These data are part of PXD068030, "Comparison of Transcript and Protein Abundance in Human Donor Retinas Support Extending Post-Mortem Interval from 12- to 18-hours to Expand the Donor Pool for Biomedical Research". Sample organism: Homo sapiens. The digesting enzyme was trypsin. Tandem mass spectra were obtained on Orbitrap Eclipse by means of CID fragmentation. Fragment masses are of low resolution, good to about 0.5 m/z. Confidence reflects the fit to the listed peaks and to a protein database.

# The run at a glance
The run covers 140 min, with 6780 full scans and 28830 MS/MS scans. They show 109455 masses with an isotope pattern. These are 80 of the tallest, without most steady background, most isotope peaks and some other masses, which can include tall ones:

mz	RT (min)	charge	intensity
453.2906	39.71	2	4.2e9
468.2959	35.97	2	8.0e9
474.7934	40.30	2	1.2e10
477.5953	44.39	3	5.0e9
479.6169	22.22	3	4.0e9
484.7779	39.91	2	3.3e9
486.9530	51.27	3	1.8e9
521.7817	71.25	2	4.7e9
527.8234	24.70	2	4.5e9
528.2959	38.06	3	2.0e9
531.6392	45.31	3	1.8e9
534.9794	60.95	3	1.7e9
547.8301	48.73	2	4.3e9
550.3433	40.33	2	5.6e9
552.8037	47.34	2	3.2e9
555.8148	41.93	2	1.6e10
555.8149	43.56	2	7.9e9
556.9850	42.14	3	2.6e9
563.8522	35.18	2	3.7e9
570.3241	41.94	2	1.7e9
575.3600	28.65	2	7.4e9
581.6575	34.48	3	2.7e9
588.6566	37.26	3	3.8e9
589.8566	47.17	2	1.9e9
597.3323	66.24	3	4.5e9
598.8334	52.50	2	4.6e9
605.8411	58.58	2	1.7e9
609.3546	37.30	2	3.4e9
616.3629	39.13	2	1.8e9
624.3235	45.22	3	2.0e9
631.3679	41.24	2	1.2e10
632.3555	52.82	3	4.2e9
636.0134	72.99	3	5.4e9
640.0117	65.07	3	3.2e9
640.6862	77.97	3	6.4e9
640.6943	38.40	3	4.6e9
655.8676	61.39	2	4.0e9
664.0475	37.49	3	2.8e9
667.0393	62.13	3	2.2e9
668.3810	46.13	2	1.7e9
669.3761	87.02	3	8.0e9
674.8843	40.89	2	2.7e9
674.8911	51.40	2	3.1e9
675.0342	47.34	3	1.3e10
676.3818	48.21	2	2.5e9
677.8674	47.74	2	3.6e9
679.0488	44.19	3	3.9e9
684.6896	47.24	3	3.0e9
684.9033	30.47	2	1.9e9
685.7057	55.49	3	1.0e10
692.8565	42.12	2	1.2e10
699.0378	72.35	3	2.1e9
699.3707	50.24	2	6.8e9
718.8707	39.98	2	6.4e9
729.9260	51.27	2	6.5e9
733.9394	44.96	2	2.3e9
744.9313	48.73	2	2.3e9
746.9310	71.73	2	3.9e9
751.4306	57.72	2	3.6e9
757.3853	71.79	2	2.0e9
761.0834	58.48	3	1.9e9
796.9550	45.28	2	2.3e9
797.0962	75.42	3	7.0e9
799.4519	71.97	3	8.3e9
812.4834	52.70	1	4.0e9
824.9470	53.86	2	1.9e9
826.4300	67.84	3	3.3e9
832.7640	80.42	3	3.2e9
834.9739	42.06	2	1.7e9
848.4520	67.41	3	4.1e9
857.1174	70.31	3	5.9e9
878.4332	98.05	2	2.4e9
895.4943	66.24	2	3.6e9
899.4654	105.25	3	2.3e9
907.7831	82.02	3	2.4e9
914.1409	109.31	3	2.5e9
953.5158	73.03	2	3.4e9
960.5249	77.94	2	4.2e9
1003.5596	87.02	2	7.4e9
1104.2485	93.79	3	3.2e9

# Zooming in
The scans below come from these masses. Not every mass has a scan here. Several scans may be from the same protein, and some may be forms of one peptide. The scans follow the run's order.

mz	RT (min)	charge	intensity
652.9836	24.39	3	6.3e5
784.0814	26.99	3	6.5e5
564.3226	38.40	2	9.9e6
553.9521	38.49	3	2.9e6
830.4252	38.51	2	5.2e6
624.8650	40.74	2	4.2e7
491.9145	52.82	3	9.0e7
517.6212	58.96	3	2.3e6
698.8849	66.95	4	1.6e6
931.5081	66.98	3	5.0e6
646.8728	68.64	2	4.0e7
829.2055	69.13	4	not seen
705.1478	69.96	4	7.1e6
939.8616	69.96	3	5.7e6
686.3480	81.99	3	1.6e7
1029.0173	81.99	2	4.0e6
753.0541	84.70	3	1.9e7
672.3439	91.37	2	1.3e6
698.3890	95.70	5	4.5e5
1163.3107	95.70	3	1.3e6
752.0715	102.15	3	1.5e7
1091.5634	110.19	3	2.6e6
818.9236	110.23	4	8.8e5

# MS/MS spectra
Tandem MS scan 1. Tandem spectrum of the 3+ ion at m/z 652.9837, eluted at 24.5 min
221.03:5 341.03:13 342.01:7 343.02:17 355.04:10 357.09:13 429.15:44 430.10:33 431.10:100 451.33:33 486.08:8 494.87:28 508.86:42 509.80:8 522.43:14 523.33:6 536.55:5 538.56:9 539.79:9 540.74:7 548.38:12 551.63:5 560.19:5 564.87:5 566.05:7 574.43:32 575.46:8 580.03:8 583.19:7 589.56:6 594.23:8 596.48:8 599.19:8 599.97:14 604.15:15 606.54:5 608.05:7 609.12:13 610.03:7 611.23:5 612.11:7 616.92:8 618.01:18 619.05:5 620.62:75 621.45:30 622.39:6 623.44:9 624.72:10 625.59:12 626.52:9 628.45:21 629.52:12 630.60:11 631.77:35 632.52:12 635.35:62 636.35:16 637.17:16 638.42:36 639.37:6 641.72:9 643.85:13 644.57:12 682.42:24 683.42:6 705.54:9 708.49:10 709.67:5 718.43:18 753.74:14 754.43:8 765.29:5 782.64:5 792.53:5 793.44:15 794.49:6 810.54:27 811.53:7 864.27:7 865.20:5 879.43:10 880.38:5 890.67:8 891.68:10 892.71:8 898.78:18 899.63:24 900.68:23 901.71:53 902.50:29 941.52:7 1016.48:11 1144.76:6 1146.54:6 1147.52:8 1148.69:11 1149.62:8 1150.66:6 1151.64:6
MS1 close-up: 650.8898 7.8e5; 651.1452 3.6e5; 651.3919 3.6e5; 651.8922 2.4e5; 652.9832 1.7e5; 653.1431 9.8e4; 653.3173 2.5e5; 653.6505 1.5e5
Explained peaks: 451.33 y(1) +K(tmtpro), 522.43 y(2) +A, 682.42 y(3) +C(cam), 810.54 y(4) +Q, 941.52 y(5) +M, 705.54 y(9)++, 548.38 b(2) +(tmtpro)-NE, 765.29 b(4) +GC(cam), 879.43 b(5) +N, 1016.48 b(6) +H, 508.86 b(6)++, 1147.52 b(7) +M, 574.43 b(7)++, 638.42 b(8)++ +Q, 718.43 b(9)++ +C(cam), 753.74 b(10)++ +A, 792.53 y(4)-H2O, 793.44 y(4)-NH3, 431.10 b(5)-H2O++, 523.33 y(2) iso1, 683.42 y(3) iso1, 794.49 y(4)-NH3 iso1, 811.53 y(4) iso1, 880.38 b(5) iso1
Likeliest peptide: (tmtpro)-NEGC(cam)NHMQC(cam)AK(tmtpro) 99%
Protein: Ankyrin repeat and IBR domain-containing protein 1 (ANKIB1, Q9P2G1)

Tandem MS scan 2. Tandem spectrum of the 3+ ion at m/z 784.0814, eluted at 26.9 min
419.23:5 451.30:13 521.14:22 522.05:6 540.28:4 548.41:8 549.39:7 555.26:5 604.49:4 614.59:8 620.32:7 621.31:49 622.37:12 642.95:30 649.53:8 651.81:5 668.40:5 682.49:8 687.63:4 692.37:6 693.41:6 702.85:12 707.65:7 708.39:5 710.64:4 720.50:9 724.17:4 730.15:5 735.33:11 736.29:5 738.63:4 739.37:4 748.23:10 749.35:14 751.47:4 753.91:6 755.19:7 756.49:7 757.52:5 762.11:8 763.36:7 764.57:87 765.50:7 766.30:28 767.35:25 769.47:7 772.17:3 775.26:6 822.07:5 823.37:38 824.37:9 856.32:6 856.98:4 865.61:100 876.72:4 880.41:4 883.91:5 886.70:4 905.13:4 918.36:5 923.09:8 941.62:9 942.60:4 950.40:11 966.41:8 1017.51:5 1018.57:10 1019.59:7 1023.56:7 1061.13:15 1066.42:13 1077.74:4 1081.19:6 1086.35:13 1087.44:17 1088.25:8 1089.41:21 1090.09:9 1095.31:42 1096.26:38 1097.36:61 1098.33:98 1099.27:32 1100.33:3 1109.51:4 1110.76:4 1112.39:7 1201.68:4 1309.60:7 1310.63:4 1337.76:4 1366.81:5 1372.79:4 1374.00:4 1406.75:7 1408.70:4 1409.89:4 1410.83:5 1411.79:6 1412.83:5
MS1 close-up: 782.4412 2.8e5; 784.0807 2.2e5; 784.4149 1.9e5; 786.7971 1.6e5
Explained peaks: 451.30 y(1) +K(tmtpro), 614.59 y(6)++, 642.95 y(7)++ +G, 764.57 y(10)++ +GGE, 822.07 y(11)++ +D, 923.09 y(13)++ +N(deam)S, 419.23 b(1) +(tmtpro)-N, 621.31 b(3) +SN(deam), 708.39 b(4) +S, 823.37 b(5) +D, 880.41 b(6) +G, 1066.42 b(8) +GE, 1309.60 b(11) +GGE, 950.40 b(14)++ +GTK(tmtpro), 941.62 b(14)-H2O++, 865.61 y(12)++ or y(2)-H2O, 622.37 b(3) iso1, 824.37 b(5) iso1, 1310.63 b(11) iso1
Likeliest peptide: (tmtpro)-NSN(deam)SDGGEGGEGTK(tmtpro)K(tmtpro) 98%
Protein: ADP-ribosylation factor GTPase-activating protein 1 (ARFGAP1, Q8N6T3)

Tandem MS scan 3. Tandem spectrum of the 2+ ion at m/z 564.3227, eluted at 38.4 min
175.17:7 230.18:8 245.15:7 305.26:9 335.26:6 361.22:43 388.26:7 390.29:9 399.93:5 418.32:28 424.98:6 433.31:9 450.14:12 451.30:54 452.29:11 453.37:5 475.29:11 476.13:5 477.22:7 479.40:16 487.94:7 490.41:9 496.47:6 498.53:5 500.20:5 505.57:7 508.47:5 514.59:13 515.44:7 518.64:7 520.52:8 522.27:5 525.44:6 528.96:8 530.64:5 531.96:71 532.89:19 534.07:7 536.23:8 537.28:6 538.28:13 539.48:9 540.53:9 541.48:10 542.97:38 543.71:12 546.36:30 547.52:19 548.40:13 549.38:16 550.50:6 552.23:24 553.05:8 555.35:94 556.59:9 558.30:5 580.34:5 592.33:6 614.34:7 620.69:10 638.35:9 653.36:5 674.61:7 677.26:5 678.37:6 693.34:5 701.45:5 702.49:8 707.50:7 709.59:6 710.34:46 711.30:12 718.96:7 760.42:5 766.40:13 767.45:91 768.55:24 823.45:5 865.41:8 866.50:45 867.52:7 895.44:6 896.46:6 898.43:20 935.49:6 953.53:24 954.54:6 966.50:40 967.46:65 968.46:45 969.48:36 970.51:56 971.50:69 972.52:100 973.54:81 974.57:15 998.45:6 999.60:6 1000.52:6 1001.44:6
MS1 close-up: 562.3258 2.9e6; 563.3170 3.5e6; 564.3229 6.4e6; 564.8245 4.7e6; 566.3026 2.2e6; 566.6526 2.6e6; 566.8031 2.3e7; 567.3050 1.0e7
Explained peaks: 175.17 y(1) +R, 361.22 y(3) +VS, 490.41 y(4) +E, 653.36 y(5) +Y, 710.34 y(6) +G, 418.32 b(1) +(tmtpro)-L, 475.29 b(2) +G, 638.35 b(3) +Y, 767.45 b(4) +E, 866.50 b(5) +V, 953.53 b(6) +S, 245.15 y(2)-NH3, 693.34 y(6)-NH3, 935.49 b(6)-H2O, 390.29 a(1), 555.35 p-H2O++, 711.30 y(6) iso1, 768.55 b(4) iso1, 867.52 b(5) iso1, 954.54 b(6) iso1
Likeliest peptide: (tmtpro)-LGYEVSR 98%
Protein: RAB11-binding protein RELCH (RELCH, Q9P260)

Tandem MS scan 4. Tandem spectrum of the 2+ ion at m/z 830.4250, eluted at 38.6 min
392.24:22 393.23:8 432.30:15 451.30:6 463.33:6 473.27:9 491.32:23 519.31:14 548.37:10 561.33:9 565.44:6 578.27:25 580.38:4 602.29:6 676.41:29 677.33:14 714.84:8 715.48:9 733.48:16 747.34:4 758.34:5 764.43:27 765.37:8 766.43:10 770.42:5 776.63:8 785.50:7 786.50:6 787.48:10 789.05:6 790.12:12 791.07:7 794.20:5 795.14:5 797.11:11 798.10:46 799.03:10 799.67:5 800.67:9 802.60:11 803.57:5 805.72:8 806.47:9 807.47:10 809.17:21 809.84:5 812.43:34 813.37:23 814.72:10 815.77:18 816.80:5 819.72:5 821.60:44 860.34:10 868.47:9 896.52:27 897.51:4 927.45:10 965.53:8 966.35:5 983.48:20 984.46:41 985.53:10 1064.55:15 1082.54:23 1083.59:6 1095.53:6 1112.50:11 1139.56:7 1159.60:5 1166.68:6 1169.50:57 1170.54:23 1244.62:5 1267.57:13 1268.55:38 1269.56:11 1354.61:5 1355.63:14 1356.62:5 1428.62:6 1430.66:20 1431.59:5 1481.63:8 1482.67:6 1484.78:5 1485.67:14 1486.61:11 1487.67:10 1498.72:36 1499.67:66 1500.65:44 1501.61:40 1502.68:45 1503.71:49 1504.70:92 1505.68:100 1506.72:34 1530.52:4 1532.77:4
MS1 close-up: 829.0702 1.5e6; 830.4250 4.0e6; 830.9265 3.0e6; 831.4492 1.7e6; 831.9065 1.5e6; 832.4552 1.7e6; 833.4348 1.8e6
Explained peaks: 393.23 y(3) +SMR, 578.27 y(5) +GQ, 677.33 y(6) +V, 764.43 y(7) +S, 927.45 y(8) +Y, 984.46 y(9) +G, 1112.50 y(10) +Q, 1169.50 y(11) +G, 1268.55 y(12) +V, 392.24 b(1) +(tmtpro)-S, 491.32 b(2) +V, 548.37 b(3) +G, 676.41 b(4) +Q, 733.48 b(5) +G, 896.52 b(6) +Y, 983.48 b(7) +S, 1082.54 b(8) +V, 1139.56 b(9) +G, 1267.57 b(10) +Q, 1354.61 b(11) +S, 1485.67 b(12) +M, 561.33 y(5)-NH3, 747.34 y(7)-NH3, 1095.53 y(10)-NH3, 473.27 b(2)-H2O, 715.48 b(5)-H2O, 965.53 b(7)-H2O, 1064.55 b(8)-H2O, 463.33 a(2), 868.47 a(6), 821.60 p-H2O++, 765.37 y(7) iso1, 897.51 b(6) iso1, 985.53 y(9) iso1, 1083.59 b(8) iso1, 1170.54 y(11) iso1, 1269.56 y(12) iso1, 1486.61 b(12) iso1
Likeliest peptide: (tmtpro)-SVGQGYSVGQSMR 99%
Protein: Activity-dependent neuroprotector homeobox protein (ADNP, Q9H2P0)

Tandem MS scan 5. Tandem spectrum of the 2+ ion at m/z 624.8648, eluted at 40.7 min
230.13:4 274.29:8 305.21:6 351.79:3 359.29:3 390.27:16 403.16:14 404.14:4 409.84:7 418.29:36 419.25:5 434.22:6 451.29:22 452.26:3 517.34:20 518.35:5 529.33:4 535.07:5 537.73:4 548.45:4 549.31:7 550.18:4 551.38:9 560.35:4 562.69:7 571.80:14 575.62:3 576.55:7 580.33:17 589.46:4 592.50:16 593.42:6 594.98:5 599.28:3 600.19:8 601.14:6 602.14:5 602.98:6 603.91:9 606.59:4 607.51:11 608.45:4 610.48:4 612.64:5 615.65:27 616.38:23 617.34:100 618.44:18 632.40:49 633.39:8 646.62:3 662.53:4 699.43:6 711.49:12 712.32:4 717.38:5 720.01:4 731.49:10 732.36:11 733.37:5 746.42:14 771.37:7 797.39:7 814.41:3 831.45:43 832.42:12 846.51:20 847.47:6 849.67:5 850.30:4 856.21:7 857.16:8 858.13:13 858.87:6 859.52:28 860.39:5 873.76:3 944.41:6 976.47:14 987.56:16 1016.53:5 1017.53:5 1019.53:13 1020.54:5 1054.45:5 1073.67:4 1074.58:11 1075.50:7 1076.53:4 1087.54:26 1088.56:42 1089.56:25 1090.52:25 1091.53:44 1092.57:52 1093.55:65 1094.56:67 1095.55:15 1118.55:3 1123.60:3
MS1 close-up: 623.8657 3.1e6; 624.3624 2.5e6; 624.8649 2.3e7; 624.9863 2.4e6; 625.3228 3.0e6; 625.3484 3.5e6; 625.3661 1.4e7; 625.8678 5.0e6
Explained peaks: 617.34 y(5), 732.36 y(6) +D, 831.45 y(7) +V, 418.29 b(1) +(tmtpro)-I, 517.34 b(2) +V, 632.40 b(3) +D, 746.42 b(4) +N, 859.52 b(5) +L, 987.56 b(6) +Q, 1074.58 b(7) +S, 599.28 y(5)-H2O, 814.41 y(7)-NH3, 390.27 a(1) or y(3), 419.25 b(1) iso1, 518.35 b(2) iso1, 618.44 y(5) iso1, 633.39 b(3) iso1, 733.37 y(6) iso1, 832.42 y(7) iso1, 860.39 b(5) iso1, 1075.50 b(7) iso1
Likeliest peptide: (tmtpro)-IVDNLQSR 95%
Protein: Phosphopantothenate--cysteine ligase (PPCS, Q9HAB8)

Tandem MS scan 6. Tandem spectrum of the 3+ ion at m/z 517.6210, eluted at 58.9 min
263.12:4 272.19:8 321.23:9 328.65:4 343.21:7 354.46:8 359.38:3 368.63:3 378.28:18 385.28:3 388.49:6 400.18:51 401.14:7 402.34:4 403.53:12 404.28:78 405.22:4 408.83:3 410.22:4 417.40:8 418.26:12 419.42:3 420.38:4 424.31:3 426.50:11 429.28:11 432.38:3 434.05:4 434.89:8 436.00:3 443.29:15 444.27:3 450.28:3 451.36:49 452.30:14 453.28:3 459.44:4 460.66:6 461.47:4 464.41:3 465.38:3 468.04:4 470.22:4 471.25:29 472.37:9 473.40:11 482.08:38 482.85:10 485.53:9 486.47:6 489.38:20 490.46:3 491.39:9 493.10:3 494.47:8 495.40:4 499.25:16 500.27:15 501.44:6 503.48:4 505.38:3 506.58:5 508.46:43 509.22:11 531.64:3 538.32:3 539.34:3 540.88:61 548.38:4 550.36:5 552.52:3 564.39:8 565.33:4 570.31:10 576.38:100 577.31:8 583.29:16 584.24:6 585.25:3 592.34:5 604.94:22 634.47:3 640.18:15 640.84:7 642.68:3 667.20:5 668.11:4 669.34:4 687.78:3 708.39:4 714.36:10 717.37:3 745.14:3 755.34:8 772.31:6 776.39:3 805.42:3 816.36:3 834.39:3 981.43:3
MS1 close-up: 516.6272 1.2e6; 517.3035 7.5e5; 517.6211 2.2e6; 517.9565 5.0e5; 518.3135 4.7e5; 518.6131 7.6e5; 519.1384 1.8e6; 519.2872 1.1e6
Explained peaks: 272.19 y(2) +PR, 343.21 y(3) +A, 400.18 y(4) +G, 471.25 y(5) +A, 570.31 y(6) +V, 717.37 y(7) +F, 505.38 b(2) +(tmtpro)-AE, 834.39 b(5) +ELS, 981.43 b(6) +F, 491.39 b(6)++, 540.88 b(7)++ +V, 576.38 b(8)++ +A, 604.94 b(9)++ +G, 640.18 b(10)++ +A, 401.14 y(4) iso1, 472.37 y(5) iso1
Likeliest peptide: (tmtpro)-AEELSFVAGAPR 90%
Protein: Integrin alpha-7 (ITGA7, Q13683)

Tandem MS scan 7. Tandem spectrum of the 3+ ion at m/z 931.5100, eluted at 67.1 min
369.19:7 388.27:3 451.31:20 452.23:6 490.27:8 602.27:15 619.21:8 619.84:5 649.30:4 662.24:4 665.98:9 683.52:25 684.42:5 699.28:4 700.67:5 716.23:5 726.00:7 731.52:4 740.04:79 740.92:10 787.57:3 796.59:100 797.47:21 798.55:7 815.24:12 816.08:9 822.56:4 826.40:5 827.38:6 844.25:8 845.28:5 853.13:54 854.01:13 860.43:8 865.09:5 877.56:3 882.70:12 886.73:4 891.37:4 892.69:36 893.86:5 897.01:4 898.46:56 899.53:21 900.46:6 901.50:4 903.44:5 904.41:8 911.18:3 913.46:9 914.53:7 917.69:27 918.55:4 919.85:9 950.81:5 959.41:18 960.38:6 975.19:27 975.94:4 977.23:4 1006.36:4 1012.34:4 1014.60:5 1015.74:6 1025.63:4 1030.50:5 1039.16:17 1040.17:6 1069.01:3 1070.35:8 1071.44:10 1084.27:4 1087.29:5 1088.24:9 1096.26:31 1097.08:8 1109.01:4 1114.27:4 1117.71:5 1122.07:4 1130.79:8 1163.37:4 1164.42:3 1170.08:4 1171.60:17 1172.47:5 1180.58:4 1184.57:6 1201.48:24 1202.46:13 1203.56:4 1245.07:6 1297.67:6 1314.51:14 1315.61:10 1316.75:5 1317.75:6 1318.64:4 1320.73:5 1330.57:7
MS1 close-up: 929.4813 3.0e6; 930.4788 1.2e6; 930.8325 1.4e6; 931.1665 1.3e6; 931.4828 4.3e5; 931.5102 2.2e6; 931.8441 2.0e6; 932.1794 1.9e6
Explained peaks: 451.31 y(1) +K(tmtpro), 602.27 y(2) +C(triox), 716.23 y(3) +N, 959.41 y(5) +DQ, 1201.48 y(7) +LE, 1314.51 y(8) +I, 490.27 b(3)++ +(tmtpro)-K(tmtpro)LE, 683.52 b(6)++ +EEQ, 740.04 b(7)++ +I, 796.59 b(8)++ +I, 853.13 b(9)++ +L, 917.69 b(10)++ +E, 975.19 b(11)++ +D, 1039.16 b(12)++ +Q, 1096.26 b(13)++ +N, 1171.60 b(14)++ +C(triox), 699.28 y(3)-NH3, 826.40 y(4)-H2O, 827.38 y(4)-NH3, 1070.35 y(6)-H2O, 1071.44 y(6)-NH3, 898.46 y(12)-H2O++, 822.56 a(2), 844.25 y(4) or b(9)-H2O++, 452.23 y(1) iso1, 960.38 y(5) iso1, 1202.46 y(7) iso1, 1315.61 y(8) iso1
Likeliest peptide: (tmtpro)-K(tmtpro)LEEEQIILEDQNC(triox)K(tmtpro) 90%
Protein: Myosin-9 (MYH9, P35579)

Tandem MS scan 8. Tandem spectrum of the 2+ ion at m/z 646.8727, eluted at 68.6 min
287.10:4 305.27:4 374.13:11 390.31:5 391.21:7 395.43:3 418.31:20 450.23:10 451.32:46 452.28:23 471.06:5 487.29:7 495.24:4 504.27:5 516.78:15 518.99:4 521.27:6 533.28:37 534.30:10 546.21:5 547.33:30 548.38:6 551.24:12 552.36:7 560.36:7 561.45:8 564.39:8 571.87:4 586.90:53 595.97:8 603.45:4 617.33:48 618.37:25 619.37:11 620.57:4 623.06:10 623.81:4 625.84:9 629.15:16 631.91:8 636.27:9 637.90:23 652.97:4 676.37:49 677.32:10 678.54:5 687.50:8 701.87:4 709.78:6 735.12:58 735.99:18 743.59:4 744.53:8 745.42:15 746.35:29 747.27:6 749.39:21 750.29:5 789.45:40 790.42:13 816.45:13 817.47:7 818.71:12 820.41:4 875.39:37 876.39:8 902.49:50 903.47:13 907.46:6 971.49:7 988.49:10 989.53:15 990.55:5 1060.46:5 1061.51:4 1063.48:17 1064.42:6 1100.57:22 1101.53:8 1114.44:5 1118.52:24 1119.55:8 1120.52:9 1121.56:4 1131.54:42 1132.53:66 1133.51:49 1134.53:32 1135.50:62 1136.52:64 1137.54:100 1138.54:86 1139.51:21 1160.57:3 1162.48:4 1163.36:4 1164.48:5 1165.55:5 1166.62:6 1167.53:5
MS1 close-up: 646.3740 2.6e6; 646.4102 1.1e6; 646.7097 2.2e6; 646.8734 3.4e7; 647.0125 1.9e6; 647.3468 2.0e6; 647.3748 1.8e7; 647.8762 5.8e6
Explained peaks: 391.21 y(3) +SER, 504.27 y(4) +L, 617.33 y(5) +L, 746.35 y(6) +E, 875.39 y(7) +E, 418.31 b(1) +(tmtpro)-L, 547.33 b(2) +E, 676.37 b(3) +E, 789.45 b(4) +L, 902.49 b(5) +L, 989.53 b(6) +S, 1118.52 b(7) +E, 287.10 y(2)-NH3, 487.29 y(4)-NH3, 971.49 b(6)-H2O, 1100.57 b(7)-H2O, 390.31 a(1), 374.13 y(3)-NH3 or y(6)++, 637.90 p-H2O++, 548.38 b(2) iso1, 618.37 y(5) iso1, 677.32 b(3) iso1, 747.27 y(6) iso1, 790.42 b(4) iso1, 876.39 y(7) iso1, 903.47 b(5) iso1, 990.55 b(6) iso1, 1101.53 b(7)-H2O iso1, 1119.55 b(7) iso1
Likeliest peptide: (tmtpro)-LEELLSER 99%
Protein: Protein PTHB1 (BBS9, Q3SYG4)

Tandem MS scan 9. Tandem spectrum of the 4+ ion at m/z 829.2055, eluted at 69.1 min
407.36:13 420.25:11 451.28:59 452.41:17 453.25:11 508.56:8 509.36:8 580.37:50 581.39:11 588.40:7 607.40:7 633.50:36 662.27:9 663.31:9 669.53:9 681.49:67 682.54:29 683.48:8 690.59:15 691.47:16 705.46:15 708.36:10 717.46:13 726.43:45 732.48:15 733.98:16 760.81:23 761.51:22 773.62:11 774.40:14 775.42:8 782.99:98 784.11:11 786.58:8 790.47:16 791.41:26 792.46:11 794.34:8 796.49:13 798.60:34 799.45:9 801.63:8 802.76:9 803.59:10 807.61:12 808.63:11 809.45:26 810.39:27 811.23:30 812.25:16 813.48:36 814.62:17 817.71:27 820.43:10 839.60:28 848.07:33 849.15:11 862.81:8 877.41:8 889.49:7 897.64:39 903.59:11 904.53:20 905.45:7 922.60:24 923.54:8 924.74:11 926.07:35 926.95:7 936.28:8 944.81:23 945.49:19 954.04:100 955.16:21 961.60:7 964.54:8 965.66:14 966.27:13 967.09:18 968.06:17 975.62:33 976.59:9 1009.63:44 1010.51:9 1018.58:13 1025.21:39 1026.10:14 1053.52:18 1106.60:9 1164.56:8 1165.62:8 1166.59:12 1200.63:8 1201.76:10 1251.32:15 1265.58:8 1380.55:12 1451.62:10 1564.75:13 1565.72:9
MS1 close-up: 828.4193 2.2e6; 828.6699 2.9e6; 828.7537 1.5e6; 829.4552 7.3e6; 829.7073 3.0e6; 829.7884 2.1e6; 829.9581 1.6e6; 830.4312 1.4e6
Explained peaks: 451.28 y(1) +K(tmtpro), 588.40 y(2) +H, 813.48 y(4) +PQ, 407.36 y(4)++, 1265.58 y(9), 633.50 y(9)++, 810.39 y(13)++, 924.74 y(15)++ +EV, 420.25 b(1) +(tmtpro)-D, 1200.63 b(8), 669.53 b(9)++ +H, 733.98 b(10)++ +E, 798.60 b(11)++ +E, 848.07 b(12)++ +V, 897.64 b(13)++ +V, 926.07 b(14)++ +G, 975.62 b(15)++ +V, 1025.21 b(16)++ +V, 1201.76 b(20)++, 1251.32 b(21)++ +V, 796.49 y(4)-NH3, 452.41 y(1) iso1, 814.62 y(4) iso1
Likeliest peptide: (tmtpro)-DPEIQEALHEEVVGVVPAGQVPQHK(tmtpro) 99%
Protein: Sterol 26-hydroxylase, mitochondrial (CYP27A1, Q02318)

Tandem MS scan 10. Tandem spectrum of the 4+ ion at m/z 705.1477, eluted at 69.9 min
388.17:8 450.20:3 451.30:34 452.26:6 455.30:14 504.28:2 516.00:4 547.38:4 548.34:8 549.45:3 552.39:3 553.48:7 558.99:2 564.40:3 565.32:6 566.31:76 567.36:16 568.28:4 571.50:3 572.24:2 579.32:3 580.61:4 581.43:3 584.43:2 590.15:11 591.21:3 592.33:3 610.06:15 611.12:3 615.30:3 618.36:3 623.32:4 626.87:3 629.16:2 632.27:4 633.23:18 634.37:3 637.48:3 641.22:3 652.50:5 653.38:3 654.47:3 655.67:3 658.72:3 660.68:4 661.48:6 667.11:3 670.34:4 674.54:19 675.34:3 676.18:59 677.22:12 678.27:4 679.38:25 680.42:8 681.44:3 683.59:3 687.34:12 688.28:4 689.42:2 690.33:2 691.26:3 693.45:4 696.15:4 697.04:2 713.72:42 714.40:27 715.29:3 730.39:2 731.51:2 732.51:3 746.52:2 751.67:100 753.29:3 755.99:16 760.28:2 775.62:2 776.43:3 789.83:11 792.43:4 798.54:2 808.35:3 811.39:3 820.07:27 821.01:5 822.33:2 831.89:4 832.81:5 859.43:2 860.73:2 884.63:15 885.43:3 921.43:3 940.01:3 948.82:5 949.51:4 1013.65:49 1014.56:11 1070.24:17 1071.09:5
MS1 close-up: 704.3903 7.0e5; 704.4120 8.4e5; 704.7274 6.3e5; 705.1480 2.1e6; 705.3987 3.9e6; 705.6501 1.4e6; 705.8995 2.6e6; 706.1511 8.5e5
Explained peaks: 451.30 y(1) +K(tmtpro), 566.31 y(2) +D, 679.38 y(3) +L, 792.43 y(4) +L, 455.30 b(3)++ +(tmtpro)-DGK(tmtpro), 610.06 b(6)++ +PVI, 674.54 b(7)++ +E, 755.99 b(8)++ +Y, 820.07 b(9)++ +Q, 884.63 b(10)++ +E, 1013.65 b(12)++ +EE, 1070.24 b(13)++ +L, 452.26 y(1) iso1, 567.36 y(2) iso1, 680.42 y(3) iso1
Likeliest peptide: (tmtpro)-DGK(tmtpro)PVIEYQEEELLDK(tmtpro) 99%
Protein: Vacuolar fusion protein CCZ1 homolog (CCZ1, P86791)

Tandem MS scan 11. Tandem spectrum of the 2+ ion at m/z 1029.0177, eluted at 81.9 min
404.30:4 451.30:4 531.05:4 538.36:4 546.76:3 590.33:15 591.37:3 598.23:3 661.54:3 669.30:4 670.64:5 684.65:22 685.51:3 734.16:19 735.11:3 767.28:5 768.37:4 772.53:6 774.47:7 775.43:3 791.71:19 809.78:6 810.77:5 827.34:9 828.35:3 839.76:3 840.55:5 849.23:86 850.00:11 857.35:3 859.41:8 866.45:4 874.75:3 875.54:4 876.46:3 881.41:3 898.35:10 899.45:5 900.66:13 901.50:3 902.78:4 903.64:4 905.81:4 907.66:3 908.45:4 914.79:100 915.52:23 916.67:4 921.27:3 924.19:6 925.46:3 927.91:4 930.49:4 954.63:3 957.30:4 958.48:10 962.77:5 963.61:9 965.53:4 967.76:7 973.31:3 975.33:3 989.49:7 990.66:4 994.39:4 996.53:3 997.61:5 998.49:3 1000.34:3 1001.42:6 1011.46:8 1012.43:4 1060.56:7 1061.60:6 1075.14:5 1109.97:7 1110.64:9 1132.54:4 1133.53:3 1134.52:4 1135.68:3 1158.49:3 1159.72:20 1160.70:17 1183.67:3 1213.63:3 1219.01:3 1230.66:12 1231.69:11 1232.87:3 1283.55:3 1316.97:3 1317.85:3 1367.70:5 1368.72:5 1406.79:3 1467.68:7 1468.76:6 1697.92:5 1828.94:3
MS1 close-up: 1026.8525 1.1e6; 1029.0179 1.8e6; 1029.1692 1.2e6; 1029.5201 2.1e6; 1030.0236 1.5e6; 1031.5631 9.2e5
Explained peaks: 827.34 y(7), 898.35 y(8) +A, 1283.55 y(12), 1467.68 y(14) +AL, 404.30 b(1) +(tmtpro)-V, 590.33 b(3) +AD, 774.47 b(5) +AL, 875.54 b(6) +T, 989.49 b(7) +N, 1060.56 b(8) +A, 1159.72 b(9) +V, 1230.66 b(10) +A, 1367.70 b(11) +H, 684.65 b(11)++, 849.23 b(14)++ +VDD, 914.79 b(15)++ +M, 881.41 y(8)-NH3, 1213.63 b(10)-NH3, 734.16 b(12)++ or y(14)++, 791.71 b(13)++ or y(15)++, 591.37 b(3) iso1, 775.43 b(5) iso1, 828.35 y(7) iso1, 899.45 y(8) iso1, 990.66 b(7) iso1, 1061.60 b(8) iso1, 1160.70 b(9) iso1, 1231.69 b(10) iso1, 1468.76 y(14) iso1
Likeliest peptide: (tmtpro)-VADALTNAVAHVDDMPN 99%
Protein: Hemoglobin subunit alpha (HBA1, P69905) (or a close relative)

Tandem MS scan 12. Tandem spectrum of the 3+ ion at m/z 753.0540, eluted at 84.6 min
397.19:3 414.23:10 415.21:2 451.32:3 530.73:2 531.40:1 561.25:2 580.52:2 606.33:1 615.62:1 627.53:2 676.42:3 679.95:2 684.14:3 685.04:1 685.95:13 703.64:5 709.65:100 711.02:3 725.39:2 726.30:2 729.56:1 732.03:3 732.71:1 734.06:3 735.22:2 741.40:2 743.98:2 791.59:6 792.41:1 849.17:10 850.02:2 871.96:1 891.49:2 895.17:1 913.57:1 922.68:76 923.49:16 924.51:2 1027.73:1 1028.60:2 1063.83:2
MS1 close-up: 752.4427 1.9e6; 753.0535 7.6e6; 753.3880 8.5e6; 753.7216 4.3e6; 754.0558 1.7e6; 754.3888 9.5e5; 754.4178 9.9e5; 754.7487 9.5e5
Explained peaks: 414.23 y(4), 676.42 y(6) +DM(ox), 849.17 b(14)++, 922.68 b(15)++ +M(ox), 1063.83 b(18)++ +PNA, 415.21 y(4) iso1
Likeliest peptide: (tmtpro)-VADALTNAVAHVDDM(ox)PNAL 85%
Protein: Hemoglobin subunit alpha (HBA1, P69905) (or a close relative)

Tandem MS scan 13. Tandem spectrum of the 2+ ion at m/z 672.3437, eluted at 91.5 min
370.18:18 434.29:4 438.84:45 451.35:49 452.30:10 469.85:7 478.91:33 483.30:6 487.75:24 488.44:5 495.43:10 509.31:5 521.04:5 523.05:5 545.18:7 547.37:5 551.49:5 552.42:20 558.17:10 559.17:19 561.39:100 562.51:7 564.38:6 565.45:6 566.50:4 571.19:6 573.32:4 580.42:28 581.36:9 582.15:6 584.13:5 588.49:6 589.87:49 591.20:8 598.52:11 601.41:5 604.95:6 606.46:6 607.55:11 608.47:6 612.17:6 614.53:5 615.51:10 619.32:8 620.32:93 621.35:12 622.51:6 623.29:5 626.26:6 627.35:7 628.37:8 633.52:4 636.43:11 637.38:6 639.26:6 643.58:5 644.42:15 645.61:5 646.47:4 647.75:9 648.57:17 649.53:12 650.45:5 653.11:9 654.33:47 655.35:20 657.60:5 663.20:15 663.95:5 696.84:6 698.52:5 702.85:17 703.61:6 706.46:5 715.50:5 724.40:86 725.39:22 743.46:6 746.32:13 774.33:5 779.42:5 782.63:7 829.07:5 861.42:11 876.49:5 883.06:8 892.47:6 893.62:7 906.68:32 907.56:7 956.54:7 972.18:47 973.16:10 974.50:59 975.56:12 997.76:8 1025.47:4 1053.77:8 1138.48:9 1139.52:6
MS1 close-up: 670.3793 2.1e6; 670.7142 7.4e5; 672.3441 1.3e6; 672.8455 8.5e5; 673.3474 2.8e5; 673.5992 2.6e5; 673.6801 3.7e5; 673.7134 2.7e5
Explained peaks: 370.18 y(3) +FGF, 483.30 y(4) +L, 627.35 y(6) +GS, 724.40 y(7) +P, 434.29 b(1) +(tmtpro)-E, 620.32 b(3) +GE, 774.33 b(5) +PG, 861.42 b(6) +S, 974.50 b(7) +L, 706.46 y(7)-H2O, 892.47 y(9)-H2O, 956.54 b(7)-H2O, 663.20 p-H2O++, 621.35 b(3) iso1, 725.39 y(7) iso1, 975.56 b(7) iso1
Likeliest peptide: (tmtpro)-EGEPGSLFGF 99%
Protein: Integrin alpha-7 (ITGA7, Q13683)

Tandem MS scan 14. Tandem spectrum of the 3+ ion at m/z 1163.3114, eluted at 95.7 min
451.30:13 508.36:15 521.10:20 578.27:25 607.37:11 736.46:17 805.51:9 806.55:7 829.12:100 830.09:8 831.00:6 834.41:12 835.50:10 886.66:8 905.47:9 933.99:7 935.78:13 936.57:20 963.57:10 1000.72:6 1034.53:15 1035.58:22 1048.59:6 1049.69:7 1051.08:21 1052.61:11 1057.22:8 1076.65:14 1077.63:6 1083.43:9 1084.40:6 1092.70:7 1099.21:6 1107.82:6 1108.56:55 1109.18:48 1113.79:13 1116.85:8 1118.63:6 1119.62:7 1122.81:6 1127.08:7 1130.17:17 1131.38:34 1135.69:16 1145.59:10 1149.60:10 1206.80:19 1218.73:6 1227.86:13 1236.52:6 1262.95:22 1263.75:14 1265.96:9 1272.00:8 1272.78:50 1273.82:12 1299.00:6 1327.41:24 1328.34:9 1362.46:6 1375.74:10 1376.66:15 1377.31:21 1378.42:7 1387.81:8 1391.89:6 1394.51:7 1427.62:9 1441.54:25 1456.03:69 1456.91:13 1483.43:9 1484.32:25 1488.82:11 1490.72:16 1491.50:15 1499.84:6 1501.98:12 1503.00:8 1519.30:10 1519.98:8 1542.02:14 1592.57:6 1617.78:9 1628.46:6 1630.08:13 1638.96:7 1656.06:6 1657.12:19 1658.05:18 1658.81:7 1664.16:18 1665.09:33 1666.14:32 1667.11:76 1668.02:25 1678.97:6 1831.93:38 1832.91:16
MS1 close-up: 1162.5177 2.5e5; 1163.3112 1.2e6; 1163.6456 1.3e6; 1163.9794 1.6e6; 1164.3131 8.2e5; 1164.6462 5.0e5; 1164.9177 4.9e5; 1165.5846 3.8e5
Explained peaks: 451.30 y(1) +K(tmtpro), 508.36 y(2) +G, 607.37 y(3) +V, 736.46 y(4) +E, 835.50 y(5) +V, 963.57 y(6) +Q, 1076.65 y(7) +L, 1272.78 y(9) +PV, 1387.81 y(10) +D, 1657.12 y(12) +LR, 829.12 y(12)++, 886.66 y(13)++ +D, 1000.72 y(15)++ +EV, 1057.22 y(16)++ +L, 1113.79 y(17)++ +L, 1227.86 y(19)++ +DL, 1391.89 y(22)++ +QAE, 1427.62 y(23)++ +A, 1456.03 y(24)++ +G, 1542.02 y(26)++ +GD, 578.27 b(3) +(tmtpro)-TGD, 834.41 b(6) +GAQ, 905.47 b(7) +A, 1034.53 b(8) +E, 1149.60 b(9) +D, 1375.74 b(11) +LL, 1488.82 b(12) +L, 1617.78 b(13) +E, 1831.93 b(15) +VD, 1051.08 b(17)++ +LR, 1108.56 b(18)++ +D, 1206.80 b(20)++ +PV, 1327.41 b(22)++ +LQ, 1376.66 b(23)++ +V, 1441.54 b(24)++ +E, 1490.72 b(25)++ +V, 1519.30 b(26)++ +G, 1638.96 y(12)-H2O, 1218.73 y(19)-H2O++, 1077.63 y(7) iso1, 1273.82 y(9) iso1, 1658.05 y(12) iso1, 1832.91 b(15) iso1
Likeliest peptide: (tmtpro)-TGDGAQAEDLLLEVDLRDPVLQVEVGK(tmtpro) 99%
Protein: Protein PTHB1 (BBS9, Q3SYG4)

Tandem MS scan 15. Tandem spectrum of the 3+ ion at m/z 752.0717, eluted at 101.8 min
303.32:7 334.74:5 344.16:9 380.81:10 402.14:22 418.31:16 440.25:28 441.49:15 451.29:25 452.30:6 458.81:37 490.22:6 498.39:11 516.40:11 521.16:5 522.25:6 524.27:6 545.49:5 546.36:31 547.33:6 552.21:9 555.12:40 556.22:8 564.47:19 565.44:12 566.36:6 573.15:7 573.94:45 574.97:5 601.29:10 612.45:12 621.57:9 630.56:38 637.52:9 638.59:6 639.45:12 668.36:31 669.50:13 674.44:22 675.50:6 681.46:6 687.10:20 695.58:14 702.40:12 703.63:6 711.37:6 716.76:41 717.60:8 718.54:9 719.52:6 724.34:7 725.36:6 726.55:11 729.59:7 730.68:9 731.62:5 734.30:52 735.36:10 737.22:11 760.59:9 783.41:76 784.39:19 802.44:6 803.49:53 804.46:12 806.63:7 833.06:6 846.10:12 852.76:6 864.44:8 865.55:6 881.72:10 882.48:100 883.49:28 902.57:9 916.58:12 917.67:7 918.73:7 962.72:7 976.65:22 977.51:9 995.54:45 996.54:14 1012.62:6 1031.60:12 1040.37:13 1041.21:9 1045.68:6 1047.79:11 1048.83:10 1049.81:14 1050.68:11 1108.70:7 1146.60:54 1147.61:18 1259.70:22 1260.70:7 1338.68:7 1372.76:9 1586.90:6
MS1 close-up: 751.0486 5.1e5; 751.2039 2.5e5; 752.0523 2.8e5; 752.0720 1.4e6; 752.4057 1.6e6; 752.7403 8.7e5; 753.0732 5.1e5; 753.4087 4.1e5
Explained peaks: 303.32 y(2) +QR, 440.25 y(3) +H, 668.36 y(5) +LD, 334.74 y(5)++, 783.41 y(6) +D, 882.48 y(7) +V, 995.54 y(8) +L, 498.39 y(8)++, 1108.70 y(9) +L, 555.12 y(9)++, 612.45 y(10)++ +D, 1338.68 y(11) +D, 726.55 y(12)++ +L, 418.31 b(1) +(tmtpro)-L, 546.36 b(2) +Q, 674.44 b(3) +Q, 803.49 b(4) +E, 916.58 b(5) +L, 458.81 b(5)++, 1031.60 b(6) +D, 1146.60 b(7) +D, 573.94 b(7)++, 1259.70 b(8) +L, 630.56 b(8)++, 1372.76 b(9) +L, 687.10 b(9)++, 1586.90 b(11) +VD, 976.65 b(14)++ +LDH, 864.44 y(7)-H2O, 846.10 y(14)-H2O++, 621.57 b(8)-H2O++, 547.33 b(2) iso1, 669.50 y(5) iso1, 675.50 b(3) iso1, 784.39 y(6) iso1, 804.46 b(4) iso1, 883.49 y(7) iso1, 917.67 b(5) iso1, 996.54 y(8) iso1, 1147.61 b(7) iso1, 1260.70 b(8) iso1
Likeliest peptide: (tmtpro)-LQQELDDLLVDLDHQR 99%
Protein: Myosin-9 (MYH9, P35579)

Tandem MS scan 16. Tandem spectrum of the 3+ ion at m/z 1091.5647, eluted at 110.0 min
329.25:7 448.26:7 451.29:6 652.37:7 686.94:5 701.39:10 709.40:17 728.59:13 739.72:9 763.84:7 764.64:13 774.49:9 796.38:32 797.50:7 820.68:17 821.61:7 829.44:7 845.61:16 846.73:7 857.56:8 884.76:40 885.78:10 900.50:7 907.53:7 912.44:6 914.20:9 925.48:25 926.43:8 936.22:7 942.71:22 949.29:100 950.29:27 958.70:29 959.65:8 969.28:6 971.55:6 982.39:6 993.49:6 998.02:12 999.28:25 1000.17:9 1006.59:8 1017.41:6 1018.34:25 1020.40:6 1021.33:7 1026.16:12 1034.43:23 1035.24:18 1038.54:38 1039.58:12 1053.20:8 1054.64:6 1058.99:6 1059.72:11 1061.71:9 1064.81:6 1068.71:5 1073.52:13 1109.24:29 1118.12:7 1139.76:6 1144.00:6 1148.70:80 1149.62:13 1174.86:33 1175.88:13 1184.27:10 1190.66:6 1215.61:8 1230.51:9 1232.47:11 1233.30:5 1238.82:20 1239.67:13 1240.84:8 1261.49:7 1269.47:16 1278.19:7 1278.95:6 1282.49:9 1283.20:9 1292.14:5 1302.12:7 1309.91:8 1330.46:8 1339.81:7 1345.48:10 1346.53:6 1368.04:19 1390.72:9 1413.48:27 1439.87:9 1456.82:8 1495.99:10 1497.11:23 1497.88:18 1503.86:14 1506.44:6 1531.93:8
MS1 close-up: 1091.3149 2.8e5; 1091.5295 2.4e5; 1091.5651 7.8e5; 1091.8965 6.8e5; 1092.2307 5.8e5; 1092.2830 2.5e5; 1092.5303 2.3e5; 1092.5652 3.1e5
Explained peaks: 448.26 y(4), 652.37 y(6) +GF, 709.40 y(7) +G, 796.38 y(8) +S, 925.48 y(9) +E, 1038.54 y(10) +L, 1238.82 y(12) +SI, 1006.59 y(19)++, 774.49 b(5), 845.61 b(6) +A, 958.70 b(7) +I, 1059.72 b(8) +T, 1390.72 b(11) +DSE, 1503.86 b(12) +L, 1018.34 b(17)++, 1061.71 b(18)++ +S, 1118.12 b(19)++ +I, 1174.86 b(20)++ +L, 1339.81 b(24)++, 1413.48 b(25)++ +F, 1456.82 b(26)++ +S, 1506.44 b(27)++ +V, 907.53 y(9)-H2O, 1109.24 b(19)-H2O++, 797.50 y(8) iso1, 846.73 b(6) iso1, 926.43 y(9) iso1, 959.65 b(7) iso1, 1039.58 y(10) iso1, 1239.67 y(12) iso1
Likeliest peptide: (tmtpro)-TALALAITDSELSDEEASILESGGFSVSR 99%
Protein: Reticulophagy regulator 2 (RETREG2, Q8NC44)

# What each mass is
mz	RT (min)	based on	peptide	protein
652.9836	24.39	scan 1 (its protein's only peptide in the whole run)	(tmtpro)-NEGC(cam)NHMQC(cam)AK(tmtpro)	ANKIB1 (rests on one peptide)
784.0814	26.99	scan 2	(tmtpro)-NSN(deam)SDGGEGGEGTK(tmtpro)K(tmtpro)	ARFGAP1
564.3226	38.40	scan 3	(tmtpro)-LGYEVSR	RELCH
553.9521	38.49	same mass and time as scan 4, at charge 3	(tmtpro)-SVGQGYSVGQSMR	ADNP
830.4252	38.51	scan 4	(tmtpro)-SVGQGYSVGQSMR	ADNP
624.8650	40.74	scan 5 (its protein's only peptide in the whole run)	(tmtpro)-IVDNLQSR	PPCS (rests on one peptide)
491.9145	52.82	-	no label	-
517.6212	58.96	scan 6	(tmtpro)-AEELSFVAGAPR	ITGA7
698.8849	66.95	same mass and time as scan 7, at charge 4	(tmtpro)-K(tmtpro)LEEEQIILEDQNC(triox)K(tmtpro)	MYH9
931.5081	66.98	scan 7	(tmtpro)-K(tmtpro)LEEEQIILEDQNC(triox)K(tmtpro)	MYH9
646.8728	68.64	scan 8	(tmtpro)-LEELLSER	BBS9
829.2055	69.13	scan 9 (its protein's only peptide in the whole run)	(tmtpro)-DPEIQEALHEEVVGVVPAGQVPQHK(tmtpro)	CYP27A1 (rests on one peptide)
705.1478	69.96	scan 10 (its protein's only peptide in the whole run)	(tmtpro)-DGK(tmtpro)PVIEYQEEELLDK(tmtpro)	CCZ1 (rests on one peptide)
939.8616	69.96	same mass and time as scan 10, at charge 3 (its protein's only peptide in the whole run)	(tmtpro)-DGK(tmtpro)PVIEYQEEELLDK(tmtpro)	CCZ1 (rests on one peptide)
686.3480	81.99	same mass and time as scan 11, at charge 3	(tmtpro)-VADALTNAVAHVDDMPN	HBA1 (or a close relative)
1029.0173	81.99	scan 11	(tmtpro)-VADALTNAVAHVDDMPN	HBA1 (or a close relative)
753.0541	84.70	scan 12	(tmtpro)-VADALTNAVAHVDDM(ox)PNAL	HBA1 (or a close relative)
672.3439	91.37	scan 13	(tmtpro)-EGEPGSLFGF	ITGA7
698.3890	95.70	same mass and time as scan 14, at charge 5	(tmtpro)-TGDGAQAEDLLLEVDLRDPVLQVEVGK(tmtpro)	BBS9
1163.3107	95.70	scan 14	(tmtpro)-TGDGAQAEDLLLEVDLRDPVLQVEVGK(tmtpro)	BBS9
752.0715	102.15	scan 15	(tmtpro)-LQQELDDLLVDLDHQR	MYH9
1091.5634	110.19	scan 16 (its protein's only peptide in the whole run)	(tmtpro)-TALALAITDSELSDEEASILESGGFSVSR	RETREG2 (rests on one peptide)
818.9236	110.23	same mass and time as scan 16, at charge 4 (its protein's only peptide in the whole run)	(tmtpro)-TALALAITDSELSDEEASILESGGFSVSR	RETREG2 (rests on one peptide)

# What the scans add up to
- Scans 6 and 13: 2 peptides of Integrin alpha-7 (ITGA7, Q13683). These scans cover residues 45-54 and 320-331 of its 1181 residues.
- Scans 7 and 15: 2 peptides of Myosin-9 (MYH9, P35579). These scans cover residues 975-989 and 1418-1433 of its 1960 residues.
- Scans 8 and 14: 2 peptides of Protein PTHB1 (BBS9, Q3SYG4). These scans cover residues 59-85 and 662-669 of its 887 residues.
- Scans 11 and 12: 2 peptides of Hemoglobin subunit alpha (HBA1, P69905). These scans cover residues 63-81 of its 142 residues.